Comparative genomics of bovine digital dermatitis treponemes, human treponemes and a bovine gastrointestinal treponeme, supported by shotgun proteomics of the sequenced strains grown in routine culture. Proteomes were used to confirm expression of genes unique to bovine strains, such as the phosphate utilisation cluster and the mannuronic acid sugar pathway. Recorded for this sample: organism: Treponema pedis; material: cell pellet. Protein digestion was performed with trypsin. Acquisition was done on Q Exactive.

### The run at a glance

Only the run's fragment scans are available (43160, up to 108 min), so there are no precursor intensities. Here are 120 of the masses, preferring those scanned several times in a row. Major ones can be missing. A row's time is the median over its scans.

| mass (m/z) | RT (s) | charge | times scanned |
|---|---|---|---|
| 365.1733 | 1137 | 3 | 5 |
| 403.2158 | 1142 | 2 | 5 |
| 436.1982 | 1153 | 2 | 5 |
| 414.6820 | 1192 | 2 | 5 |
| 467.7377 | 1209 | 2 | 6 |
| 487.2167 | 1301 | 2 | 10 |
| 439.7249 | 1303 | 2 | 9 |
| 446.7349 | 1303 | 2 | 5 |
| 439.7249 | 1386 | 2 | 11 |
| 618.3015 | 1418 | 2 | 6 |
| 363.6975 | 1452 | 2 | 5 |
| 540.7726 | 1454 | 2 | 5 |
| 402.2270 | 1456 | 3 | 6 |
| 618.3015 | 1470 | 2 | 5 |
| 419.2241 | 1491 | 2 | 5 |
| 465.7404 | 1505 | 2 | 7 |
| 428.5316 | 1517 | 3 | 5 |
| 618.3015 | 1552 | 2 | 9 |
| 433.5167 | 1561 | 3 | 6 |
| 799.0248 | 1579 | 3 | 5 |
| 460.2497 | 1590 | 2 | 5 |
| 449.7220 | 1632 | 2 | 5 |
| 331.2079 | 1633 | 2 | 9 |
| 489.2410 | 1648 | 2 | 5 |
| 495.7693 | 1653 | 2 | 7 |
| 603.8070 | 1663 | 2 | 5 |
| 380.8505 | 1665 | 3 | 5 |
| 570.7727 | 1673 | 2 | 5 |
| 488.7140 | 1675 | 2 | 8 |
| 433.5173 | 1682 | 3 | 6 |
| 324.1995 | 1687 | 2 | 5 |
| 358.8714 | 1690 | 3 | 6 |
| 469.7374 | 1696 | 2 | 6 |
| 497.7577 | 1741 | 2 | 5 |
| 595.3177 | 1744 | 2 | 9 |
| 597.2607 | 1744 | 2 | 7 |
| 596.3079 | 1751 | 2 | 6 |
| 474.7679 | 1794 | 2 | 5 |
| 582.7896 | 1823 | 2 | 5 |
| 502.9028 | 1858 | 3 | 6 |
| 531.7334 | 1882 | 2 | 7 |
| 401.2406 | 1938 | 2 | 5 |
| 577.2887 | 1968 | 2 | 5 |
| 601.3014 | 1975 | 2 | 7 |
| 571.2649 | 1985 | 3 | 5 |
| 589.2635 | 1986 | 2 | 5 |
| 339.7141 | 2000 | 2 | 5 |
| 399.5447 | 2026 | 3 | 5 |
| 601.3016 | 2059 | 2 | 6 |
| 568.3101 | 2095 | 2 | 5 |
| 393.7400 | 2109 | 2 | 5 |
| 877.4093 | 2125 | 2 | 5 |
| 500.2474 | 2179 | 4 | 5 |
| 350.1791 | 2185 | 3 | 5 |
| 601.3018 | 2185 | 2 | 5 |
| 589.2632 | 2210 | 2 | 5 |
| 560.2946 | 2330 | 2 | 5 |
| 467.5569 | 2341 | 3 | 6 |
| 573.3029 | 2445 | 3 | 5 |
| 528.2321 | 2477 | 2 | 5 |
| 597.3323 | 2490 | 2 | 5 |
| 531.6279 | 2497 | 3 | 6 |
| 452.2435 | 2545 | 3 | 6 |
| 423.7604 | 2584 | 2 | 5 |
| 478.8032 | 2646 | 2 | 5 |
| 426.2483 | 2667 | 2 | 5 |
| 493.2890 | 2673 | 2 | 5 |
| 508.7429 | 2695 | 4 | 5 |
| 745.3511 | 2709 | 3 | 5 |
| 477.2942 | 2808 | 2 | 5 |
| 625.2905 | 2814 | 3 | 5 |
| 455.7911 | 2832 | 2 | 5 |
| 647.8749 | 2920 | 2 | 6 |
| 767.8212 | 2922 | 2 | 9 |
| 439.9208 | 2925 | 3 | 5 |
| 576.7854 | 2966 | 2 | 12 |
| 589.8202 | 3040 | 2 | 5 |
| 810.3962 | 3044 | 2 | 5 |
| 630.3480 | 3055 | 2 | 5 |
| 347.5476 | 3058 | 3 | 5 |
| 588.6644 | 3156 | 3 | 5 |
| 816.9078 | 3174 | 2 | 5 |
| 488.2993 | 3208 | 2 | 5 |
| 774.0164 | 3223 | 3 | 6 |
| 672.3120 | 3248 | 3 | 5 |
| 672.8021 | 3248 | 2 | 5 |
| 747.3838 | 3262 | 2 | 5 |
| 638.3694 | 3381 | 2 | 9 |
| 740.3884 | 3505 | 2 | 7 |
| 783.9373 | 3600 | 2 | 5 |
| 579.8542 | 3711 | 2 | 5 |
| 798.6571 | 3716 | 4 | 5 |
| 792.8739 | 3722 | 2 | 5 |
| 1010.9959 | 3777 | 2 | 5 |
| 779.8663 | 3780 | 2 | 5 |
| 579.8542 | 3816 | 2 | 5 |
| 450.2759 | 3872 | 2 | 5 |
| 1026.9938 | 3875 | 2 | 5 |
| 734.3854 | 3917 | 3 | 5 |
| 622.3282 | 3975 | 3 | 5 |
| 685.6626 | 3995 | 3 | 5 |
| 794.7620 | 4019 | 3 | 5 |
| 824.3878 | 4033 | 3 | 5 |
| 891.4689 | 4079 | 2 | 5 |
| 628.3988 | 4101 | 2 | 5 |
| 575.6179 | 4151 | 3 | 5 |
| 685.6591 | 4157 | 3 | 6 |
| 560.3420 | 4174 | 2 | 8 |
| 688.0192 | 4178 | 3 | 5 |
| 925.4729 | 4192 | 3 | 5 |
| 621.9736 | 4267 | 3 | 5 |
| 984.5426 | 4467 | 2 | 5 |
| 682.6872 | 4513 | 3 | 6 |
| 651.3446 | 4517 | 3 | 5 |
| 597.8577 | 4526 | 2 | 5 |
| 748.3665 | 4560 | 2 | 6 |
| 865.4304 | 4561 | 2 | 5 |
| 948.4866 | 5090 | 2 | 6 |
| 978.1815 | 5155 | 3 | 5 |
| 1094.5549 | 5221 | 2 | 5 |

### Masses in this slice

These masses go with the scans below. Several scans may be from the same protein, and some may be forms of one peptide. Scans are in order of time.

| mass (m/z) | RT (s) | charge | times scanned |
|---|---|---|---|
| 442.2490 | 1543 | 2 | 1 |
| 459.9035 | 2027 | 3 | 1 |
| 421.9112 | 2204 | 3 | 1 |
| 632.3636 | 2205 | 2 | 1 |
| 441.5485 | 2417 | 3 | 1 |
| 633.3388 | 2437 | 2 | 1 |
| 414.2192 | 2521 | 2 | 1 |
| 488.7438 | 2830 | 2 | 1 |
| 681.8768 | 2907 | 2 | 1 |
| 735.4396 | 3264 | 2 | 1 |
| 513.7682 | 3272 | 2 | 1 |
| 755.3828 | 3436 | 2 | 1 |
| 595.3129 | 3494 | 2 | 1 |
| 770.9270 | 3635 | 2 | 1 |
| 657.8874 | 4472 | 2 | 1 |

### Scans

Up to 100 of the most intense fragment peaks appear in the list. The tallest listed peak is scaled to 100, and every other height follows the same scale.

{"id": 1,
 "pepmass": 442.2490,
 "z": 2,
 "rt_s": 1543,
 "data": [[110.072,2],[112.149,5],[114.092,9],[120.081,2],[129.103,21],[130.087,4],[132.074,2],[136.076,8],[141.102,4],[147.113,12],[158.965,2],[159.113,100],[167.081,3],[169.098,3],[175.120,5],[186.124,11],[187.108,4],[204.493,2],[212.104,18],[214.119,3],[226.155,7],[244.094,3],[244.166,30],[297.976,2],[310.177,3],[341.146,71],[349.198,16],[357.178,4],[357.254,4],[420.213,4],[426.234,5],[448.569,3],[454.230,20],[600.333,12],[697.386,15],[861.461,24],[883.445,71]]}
Fragment matches: 159.113 -> a2; 341.146 -> int. PNE; 244.166 -> y2; 129.103 -> y1-H2O; 454.230 -> int. PNEI; 349.198 -> y6++; 697.386 -> y6; 600.333 -> y5; 147.113 -> y1; 226.155 -> y2-H2O; 357.254 -> y3; 187.108 -> b2; 357.178 -> int. NEI; 130.087 -> y1-NH3; 169.098 -> b2-H2O
Candidate peptides:
1. SVPNEIPK 0.99

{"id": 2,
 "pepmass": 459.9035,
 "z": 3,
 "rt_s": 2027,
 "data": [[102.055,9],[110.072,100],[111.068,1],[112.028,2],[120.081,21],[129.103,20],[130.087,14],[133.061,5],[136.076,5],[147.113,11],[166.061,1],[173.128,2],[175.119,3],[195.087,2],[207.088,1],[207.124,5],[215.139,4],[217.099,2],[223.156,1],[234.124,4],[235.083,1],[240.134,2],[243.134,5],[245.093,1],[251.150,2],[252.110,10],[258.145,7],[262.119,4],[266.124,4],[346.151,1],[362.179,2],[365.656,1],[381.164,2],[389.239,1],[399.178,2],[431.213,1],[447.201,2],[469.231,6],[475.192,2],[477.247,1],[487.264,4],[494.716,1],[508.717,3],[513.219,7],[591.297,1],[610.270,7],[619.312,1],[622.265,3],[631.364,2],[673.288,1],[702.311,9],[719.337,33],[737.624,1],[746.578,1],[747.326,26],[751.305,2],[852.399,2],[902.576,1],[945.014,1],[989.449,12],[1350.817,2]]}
Fragment matches: 110.072 -> immonium H; 719.337 -> a6; 747.326 -> b6; 120.081 -> immonium F; 129.103 -> y1-H2O; 130.087 -> y1-NH3; 989.449 -> b8; 147.113 -> y1; 252.110 -> b2; 102.055 -> immonium E; 610.270 -> b5; 258.145 -> y2-H2O; 513.219 -> b4; 243.134 -> int. IE; 262.119 -> int. NF; 234.124 -> int. NF-CO; 215.139 -> int. IE-CO; 631.364 -> y5; 251.150 -> int. HI; 399.178 -> b3; 381.164 -> b3-H2O; 389.239 -> y3; 235.083 -> b2-NH3; 477.247 -> int. PHIE; 365.656 -> b6-NH3++; 223.156 -> int. HI-CO
Candidate peptides:
1. HNFNPHIELEK 0.99

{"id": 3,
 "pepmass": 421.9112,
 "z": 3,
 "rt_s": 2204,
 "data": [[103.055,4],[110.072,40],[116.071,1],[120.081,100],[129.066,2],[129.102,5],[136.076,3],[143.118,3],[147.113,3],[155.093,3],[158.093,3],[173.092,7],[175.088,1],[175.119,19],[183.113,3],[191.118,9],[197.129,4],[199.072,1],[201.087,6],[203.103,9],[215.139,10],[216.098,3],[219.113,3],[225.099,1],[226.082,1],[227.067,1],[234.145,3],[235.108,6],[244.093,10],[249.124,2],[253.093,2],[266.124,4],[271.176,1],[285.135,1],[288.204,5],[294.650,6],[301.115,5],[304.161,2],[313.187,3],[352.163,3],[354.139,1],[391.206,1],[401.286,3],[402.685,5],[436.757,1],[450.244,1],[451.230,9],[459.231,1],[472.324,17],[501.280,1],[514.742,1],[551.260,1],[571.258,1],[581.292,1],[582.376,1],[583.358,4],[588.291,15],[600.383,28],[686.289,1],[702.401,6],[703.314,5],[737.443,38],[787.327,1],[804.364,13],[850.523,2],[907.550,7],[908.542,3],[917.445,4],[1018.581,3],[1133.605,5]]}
Fragment matches: 110.072 -> immonium H; 737.443 -> y6; 600.383 -> y5; 175.119 -> y1; 472.324 -> y4; 907.550 -> y8; 1133.605 -> y10-NH3; 288.204 -> y2; 301.115 -> int. NEG; 583.358 -> y5-NH3; 158.093 -> y1-NH3; 1018.581 -> y9-H2O; 401.286 -> y3; 313.187 -> int. QAL; 850.523 -> y7; 271.176 -> y2-NH3; 450.244 -> int. LHQA
Candidate peptides:
1. INEGLHQALLR 0.99
Further peaks fit a co-eluting peptide: FAEITDHFER/3 at m/z 422.20, with 219.113 -> b2; 304.161 -> y2; 451.230 -> y3; 588.291 -> y4; 703.314 -> y5; 804.364 -> y6; 917.445 -> y7

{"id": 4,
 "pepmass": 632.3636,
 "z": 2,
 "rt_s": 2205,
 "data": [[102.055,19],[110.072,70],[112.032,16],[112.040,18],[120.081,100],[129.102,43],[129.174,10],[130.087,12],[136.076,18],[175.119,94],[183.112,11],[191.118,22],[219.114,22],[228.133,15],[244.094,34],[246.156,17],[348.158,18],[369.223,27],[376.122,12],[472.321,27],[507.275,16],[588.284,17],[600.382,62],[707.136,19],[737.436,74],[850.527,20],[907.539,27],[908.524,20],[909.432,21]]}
Same neutral mass as scan 3, at another charge and at about the same time. The peaks in common include scan 3's y1, y4, y5, y6, y7 and y8.
Fragment matches: 175.119 -> y1; 737.436 -> y6; 110.072 -> immonium H; 600.382 -> y5; 244.094 -> int. NE; 472.321 -> y4; 907.539 -> y8; 369.223 -> y6++; 850.527 -> y7; 102.055 -> immonium E; 228.133 -> b2
Candidate peptides:
1. INEGLHQALLR 0.99

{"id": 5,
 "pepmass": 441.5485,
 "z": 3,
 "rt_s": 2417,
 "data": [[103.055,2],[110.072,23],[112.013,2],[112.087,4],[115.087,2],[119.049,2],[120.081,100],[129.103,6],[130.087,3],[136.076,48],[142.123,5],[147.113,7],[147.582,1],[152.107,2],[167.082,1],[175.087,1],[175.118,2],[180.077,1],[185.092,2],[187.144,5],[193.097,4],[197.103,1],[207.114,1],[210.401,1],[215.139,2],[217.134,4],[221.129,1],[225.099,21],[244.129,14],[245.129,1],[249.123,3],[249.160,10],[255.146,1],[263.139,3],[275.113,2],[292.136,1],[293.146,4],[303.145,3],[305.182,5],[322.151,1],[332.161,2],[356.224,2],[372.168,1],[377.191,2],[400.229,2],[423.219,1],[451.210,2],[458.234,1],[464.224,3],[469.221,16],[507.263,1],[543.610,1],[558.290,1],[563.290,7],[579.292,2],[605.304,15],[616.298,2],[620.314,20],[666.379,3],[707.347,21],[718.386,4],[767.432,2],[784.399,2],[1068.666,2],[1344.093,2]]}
Fragment matches: no assignments
Candidate peptides: no confident match

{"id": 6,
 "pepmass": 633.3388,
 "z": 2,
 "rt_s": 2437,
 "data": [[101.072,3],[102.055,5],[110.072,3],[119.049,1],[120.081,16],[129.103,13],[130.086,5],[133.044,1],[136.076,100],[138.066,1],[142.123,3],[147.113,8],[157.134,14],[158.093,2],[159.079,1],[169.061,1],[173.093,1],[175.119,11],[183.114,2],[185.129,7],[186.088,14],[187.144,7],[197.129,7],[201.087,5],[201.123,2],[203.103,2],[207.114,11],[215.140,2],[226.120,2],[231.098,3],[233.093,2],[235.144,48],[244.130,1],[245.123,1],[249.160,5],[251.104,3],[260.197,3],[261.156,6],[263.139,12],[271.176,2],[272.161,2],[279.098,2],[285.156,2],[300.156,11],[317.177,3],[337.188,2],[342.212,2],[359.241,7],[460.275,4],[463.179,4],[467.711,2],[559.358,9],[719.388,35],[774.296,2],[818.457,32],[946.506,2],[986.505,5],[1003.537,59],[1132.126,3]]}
Fragment matches: 136.076 -> immonium Y; 1003.537 -> y9; 235.144 -> a2; 719.388 -> y6; 818.457 -> y7; 186.088 -> int. GQ; 157.134 -> int. IA-CO; 263.139 -> b2; 175.119 -> y1; 559.358 -> y5; 185.129 -> int. IA; 359.241 -> y3; 986.505 -> y9-NH3; 101.072 -> immonium Q; 201.123 -> int. SI; 271.176 -> y2-NH3; 183.114 -> int. SI-H2O; 272.161 -> int. SIA; 158.093 -> y1-NH3; 342.212 -> y3-NH3; 285.156 -> int. VGQ; 133.044 -> immonium C(cam)
Candidate peptides:
1. YVGQVC(+57.02)SIALR 0.99

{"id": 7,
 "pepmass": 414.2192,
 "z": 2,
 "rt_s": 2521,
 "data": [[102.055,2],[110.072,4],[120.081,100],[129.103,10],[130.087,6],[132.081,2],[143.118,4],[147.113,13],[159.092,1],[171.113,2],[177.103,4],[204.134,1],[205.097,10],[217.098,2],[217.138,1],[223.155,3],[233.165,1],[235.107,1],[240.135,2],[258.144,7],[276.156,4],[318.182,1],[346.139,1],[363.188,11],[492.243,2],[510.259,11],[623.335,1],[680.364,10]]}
Fragment matches: 120.081 -> immonium F; 147.113 -> y1; 510.259 -> y4; 363.188 -> y3; 129.103 -> y1-H2O; 680.364 -> y6; 205.097 -> b2; 258.144 -> y2-H2O; 130.087 -> y1-NH3; 276.156 -> y2; 177.103 -> a2; 143.118 -> int. GI-CO; 171.113 -> int. GI; 217.098 -> int. FS-H2O; 102.055 -> immonium E; 492.243 -> y4-H2O; 318.182 -> b3; 235.107 -> int. FS; 623.335 -> y5
Candidate peptides:
1. FGIFSEK 0.99

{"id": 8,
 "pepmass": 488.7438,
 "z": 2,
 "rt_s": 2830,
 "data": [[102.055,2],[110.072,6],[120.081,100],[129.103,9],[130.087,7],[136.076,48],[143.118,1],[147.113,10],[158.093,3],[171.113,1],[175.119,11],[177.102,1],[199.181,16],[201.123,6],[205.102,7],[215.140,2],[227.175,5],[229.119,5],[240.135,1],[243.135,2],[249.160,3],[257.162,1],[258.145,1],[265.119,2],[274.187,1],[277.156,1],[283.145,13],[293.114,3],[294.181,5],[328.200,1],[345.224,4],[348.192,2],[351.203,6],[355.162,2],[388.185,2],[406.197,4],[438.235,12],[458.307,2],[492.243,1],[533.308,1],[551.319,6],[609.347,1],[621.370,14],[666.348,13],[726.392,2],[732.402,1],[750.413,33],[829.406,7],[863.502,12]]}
Fragment matches: 120.081 -> immonium F; 136.076 -> immonium Y; 283.145 -> a2; 666.348 -> y6; 438.235 -> y4; 147.113 -> y1; 129.103 -> y1-H2O; 829.406 -> y7; 130.087 -> y1-NH3; 551.319 -> y5; 201.123 -> int. LS; 351.203 -> y3; 294.181 -> y2; 229.119 -> int. DL; 258.145 -> int. LSG; 240.135 -> int. LSG-H2O; 277.156 -> y2-NH3; 533.308 -> y5-H2O
Candidate peptides:
1. FYDLSGFK 0.99
Further peaks fit a co-eluting peptide: IIEYLAVR/2 at m/z 488.80, with 175.119 -> y1; 227.175 -> b2; 274.187 -> y2; 345.224 -> y3; 458.307 -> y4; 621.370 -> y5; 750.413 -> y6; 863.502 -> y7

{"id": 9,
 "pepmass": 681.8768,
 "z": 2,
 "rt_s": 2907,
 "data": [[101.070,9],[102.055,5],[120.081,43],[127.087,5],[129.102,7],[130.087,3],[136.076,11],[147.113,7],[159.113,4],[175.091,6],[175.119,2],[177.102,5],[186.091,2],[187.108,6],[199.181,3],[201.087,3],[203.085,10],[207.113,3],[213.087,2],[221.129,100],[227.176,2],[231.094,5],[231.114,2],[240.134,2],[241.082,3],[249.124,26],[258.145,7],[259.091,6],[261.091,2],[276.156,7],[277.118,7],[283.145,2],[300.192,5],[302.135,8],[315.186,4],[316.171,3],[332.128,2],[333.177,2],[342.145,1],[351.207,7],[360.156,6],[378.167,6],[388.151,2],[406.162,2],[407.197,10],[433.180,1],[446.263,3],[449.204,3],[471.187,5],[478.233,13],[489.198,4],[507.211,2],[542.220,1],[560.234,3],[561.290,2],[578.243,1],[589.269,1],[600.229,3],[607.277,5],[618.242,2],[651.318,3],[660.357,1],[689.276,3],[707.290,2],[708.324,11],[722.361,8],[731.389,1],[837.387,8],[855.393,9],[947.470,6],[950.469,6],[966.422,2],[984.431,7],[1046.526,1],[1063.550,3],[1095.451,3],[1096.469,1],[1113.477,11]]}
Fragment matches: 120.081 -> immonium F; 837.387 -> y8; 722.361 -> y7; 187.108 -> b2; 950.469 -> y9; 300.192 -> b3; 159.113 -> a2; 1063.550 -> y10; 651.318 -> y6; 175.119 -> y1; 1046.526 -> y10-NH3
Candidate peptides:
1. SVIIIDAGGTNFR 0.99
Further peaks fit a co-eluting peptide: TFEEFTEAMEK/2 at m/z 681.30, with 147.113 -> y1; 249.124 -> b2; 276.156 -> y2; 378.167 -> b3; 407.197 -> y3; 478.233 -> y4; 507.211 -> b4; 607.277 -> y5; 708.324 -> y6; 855.393 -> y7; 984.431 -> y8; 1113.477 -> y9

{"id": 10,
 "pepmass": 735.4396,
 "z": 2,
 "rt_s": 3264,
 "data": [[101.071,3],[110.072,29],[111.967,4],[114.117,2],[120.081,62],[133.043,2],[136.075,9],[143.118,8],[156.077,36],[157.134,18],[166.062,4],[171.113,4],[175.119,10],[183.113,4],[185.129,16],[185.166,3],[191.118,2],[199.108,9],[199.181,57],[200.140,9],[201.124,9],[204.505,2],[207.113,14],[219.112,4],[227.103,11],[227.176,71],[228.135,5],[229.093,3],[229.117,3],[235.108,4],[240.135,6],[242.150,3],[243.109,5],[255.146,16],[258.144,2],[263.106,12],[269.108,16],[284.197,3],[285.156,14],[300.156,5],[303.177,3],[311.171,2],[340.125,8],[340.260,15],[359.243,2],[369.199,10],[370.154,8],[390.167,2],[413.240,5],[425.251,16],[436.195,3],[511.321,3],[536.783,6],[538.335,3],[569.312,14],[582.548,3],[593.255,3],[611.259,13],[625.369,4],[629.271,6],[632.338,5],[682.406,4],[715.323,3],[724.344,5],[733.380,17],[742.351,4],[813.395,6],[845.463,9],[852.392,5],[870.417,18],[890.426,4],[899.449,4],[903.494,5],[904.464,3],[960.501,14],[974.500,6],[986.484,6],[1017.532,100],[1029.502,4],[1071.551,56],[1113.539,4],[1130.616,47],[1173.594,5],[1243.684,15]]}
Fragment matches: 1017.532 -> y11; 227.176 -> b2; 199.181 -> a2; 1130.616 -> y12; 733.380 -> y7; 340.260 -> b3; 285.156 -> int. IGGG; 960.501 -> y10; 175.119 -> y1; 228.135 -> int. IGG; 903.494 -> y9; 632.338 -> y6; 284.197 -> int. IIG; 359.243 -> y3
Candidate peptides:
1. IIIIGGGITGSELAR 0.99
Further peaks fit a co-eluting peptide: LAIDIQNNFTPEYITVHGR/3 at m/z 734.39, with 185.129 -> b2; 369.199 -> y3; 413.240 -> b4; 569.312 -> y5; 845.463 -> y7; 974.500 -> y8

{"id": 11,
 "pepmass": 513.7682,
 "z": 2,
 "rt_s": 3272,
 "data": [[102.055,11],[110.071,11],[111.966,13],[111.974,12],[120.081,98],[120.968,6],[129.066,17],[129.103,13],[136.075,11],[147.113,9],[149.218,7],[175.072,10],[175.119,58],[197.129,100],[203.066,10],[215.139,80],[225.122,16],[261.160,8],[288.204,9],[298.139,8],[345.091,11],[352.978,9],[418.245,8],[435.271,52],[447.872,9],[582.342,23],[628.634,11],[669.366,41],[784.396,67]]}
Fragment matches: 120.081 -> immonium F; 215.139 -> a2; 784.396 -> y6; 175.119 -> y1; 435.271 -> y3; 669.366 -> y5; 582.342 -> y4; 225.122 -> b2-H2O; 102.055 -> a1; 175.072 -> int. DS-CO; 203.066 -> int. DS; 288.204 -> y2; 418.245 -> y3-NH3; 261.160 -> int. FL
Candidate peptides:
1. EIDSFFLR 0.99

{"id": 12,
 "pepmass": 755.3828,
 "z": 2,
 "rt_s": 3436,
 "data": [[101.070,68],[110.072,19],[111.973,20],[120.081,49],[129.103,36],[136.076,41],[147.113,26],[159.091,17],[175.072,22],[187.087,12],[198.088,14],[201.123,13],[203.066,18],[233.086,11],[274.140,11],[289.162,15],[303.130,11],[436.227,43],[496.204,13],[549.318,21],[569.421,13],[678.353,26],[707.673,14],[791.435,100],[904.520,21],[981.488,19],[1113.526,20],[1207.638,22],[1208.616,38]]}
Fragment matches: 791.435 -> y7; 101.070 -> immonium Q; 120.081 -> immonium F; 436.227 -> y4; 678.353 -> y6; 1207.638 -> y11; 175.072 -> b2; 549.318 -> y5; 904.520 -> y8; 289.162 -> y3; 303.130 -> b3
Candidate peptides:
1. SSQSSEIIELFGGR 0.99

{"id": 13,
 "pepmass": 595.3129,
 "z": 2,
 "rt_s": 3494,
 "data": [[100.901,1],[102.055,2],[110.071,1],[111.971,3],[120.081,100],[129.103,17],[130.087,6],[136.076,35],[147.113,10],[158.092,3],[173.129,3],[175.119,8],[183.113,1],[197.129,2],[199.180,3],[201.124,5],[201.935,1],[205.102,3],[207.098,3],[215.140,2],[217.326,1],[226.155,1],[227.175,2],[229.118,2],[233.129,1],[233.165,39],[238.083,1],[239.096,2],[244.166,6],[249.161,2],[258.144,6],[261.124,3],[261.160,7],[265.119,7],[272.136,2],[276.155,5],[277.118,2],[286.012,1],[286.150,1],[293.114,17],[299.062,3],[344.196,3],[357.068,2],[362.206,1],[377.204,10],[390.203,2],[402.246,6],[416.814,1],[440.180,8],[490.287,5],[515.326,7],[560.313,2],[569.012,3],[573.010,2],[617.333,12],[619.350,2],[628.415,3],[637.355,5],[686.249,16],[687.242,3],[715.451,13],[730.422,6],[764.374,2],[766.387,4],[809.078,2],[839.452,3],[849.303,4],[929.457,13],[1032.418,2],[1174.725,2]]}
Fragment matches: 120.081 -> immonium F; 233.165 -> a2; 136.076 -> immonium Y; 293.114 -> int. YE; 129.103 -> y1-H2O; 929.457 -> y7; 377.204 -> y3; 147.113 -> y1; 440.180 -> int. YEF; 265.119 -> int. YE-CO; 261.160 -> b2; 130.087 -> y1-NH3; 258.144 -> y2-H2O; 490.287 -> y4; 637.355 -> y5; 276.155 -> y2; 766.387 -> y6; 344.196 -> int. FLT-H2O; 102.055 -> immonium E; 197.129 -> int. LT-H2O; 277.118 -> int. EF; 215.140 -> int. LT; 619.350 -> y5-H2O; 390.203 -> int. EFL; 362.206 -> int. FLT
Candidate peptides:
1. FLYEFLTEK 0.99

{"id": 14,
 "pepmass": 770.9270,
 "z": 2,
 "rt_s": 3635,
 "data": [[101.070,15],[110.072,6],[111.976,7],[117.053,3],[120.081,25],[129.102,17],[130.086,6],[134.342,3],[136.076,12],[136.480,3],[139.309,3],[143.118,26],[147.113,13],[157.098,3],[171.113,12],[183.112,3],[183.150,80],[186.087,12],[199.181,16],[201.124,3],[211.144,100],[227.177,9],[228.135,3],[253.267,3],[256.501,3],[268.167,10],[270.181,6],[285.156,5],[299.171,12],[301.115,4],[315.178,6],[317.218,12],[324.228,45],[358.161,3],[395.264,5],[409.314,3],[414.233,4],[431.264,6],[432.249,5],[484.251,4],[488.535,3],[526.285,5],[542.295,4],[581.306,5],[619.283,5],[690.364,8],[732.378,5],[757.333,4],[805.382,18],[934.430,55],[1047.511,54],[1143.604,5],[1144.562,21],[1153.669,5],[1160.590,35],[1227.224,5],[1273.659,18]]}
Fragment matches: 934.430 -> y8; 1047.511 -> y9; 324.228 -> int. PLL; 1160.590 -> y10; 143.118 -> a2; 1273.659 -> y11; 805.382 -> y7; 129.102 -> y1-H2O; 101.070 -> immonium Q; 147.113 -> y1; 317.218 -> y3; 171.113 -> b2; 268.167 -> b3; 690.364 -> y6; 431.264 -> y4; 130.086 -> y1-NH3; 285.156 -> int. NGL; 542.295 -> y5-NH3; 414.233 -> y4-NH3; 358.161 -> int. IED
Candidate peptides:
1. AVPLLIEDMQNGLK 0.99

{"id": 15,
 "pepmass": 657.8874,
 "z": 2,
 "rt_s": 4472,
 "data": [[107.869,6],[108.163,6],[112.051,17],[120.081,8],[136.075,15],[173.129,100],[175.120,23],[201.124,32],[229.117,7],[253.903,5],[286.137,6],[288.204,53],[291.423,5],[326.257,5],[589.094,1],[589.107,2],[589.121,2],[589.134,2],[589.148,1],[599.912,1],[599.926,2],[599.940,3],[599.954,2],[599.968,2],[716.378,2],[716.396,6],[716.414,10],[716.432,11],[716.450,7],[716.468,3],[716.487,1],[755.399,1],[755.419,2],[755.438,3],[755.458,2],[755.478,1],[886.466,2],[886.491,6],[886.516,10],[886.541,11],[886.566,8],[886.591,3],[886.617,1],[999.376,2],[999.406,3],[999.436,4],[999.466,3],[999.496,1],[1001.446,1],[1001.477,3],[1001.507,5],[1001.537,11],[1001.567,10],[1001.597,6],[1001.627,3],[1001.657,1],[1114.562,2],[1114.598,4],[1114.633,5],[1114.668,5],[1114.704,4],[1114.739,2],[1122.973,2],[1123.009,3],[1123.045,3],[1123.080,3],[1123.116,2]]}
Fragment matches: 173.129 -> a2; 288.204 -> y2; 201.124 -> b2; 175.120 -> y1; 886.541 -> y8; 716.432 -> y6; 1001.567 -> y9; 229.117 -> int. LD
Candidate peptides:
1. SILDGLSILDIR 0.99

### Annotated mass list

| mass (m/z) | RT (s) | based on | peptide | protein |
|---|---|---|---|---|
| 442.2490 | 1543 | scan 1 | SVPNEIPK | Hexokinase (S5ZRE2) |
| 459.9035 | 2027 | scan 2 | HNFNPHIELEK | Hexokinase (S5ZRE2) |
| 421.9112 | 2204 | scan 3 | INEGLHQALLR | Hexokinase (S5ZRE2) |
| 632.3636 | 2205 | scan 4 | INEGLHQALLR | Hexokinase (S5ZRE2) |
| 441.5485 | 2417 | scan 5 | unknown | - |
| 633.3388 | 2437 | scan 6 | YVGQVC(+57.02)SIALR | Hexokinase (S5ZRE2) |
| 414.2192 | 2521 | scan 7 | FGIFSEK | Hexokinase (S5ZRE2) |
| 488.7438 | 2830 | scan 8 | FYDLSGFK | trkA |
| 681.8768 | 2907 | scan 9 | SVIIIDAGGTNFR | Hexokinase (S5ZRE2) |
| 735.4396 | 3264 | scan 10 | IIIIGGGITGSELAR | trkA |
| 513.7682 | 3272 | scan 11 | EIDSFFLR | Hexokinase (S5ZRE2) |
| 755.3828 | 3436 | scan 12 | SSQSSEIIELFGGR | trkA |
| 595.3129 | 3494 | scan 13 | FLYEFLTEK | Hexokinase (S5ZRE2) |
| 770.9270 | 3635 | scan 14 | AVPLLIEDMQNGLK | Hexokinase (S5ZRE2) |
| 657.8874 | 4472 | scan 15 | SILDGLSILDIR | trkA |

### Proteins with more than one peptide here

- Scans 1, 2, 3, 4, 6, 7, 9, 11, 13 and 14: 9 peptides of Hexokinase (TPE_0072, S5ZRE2, Treponema pedis). These scans cover residues 3-35, 52-59, 62-74, 161-171, 280-290, 295-301 and 405-413 of its 436 residues.
- Scans 8, 10, 12 and 15: 4 peptides of Trk system potassium uptake protein TrkA (trkA, S6A7X0, Treponema pedis). These scans cover residues 3-17, 163-174, 219-226 and 453-466 of its 466 residues.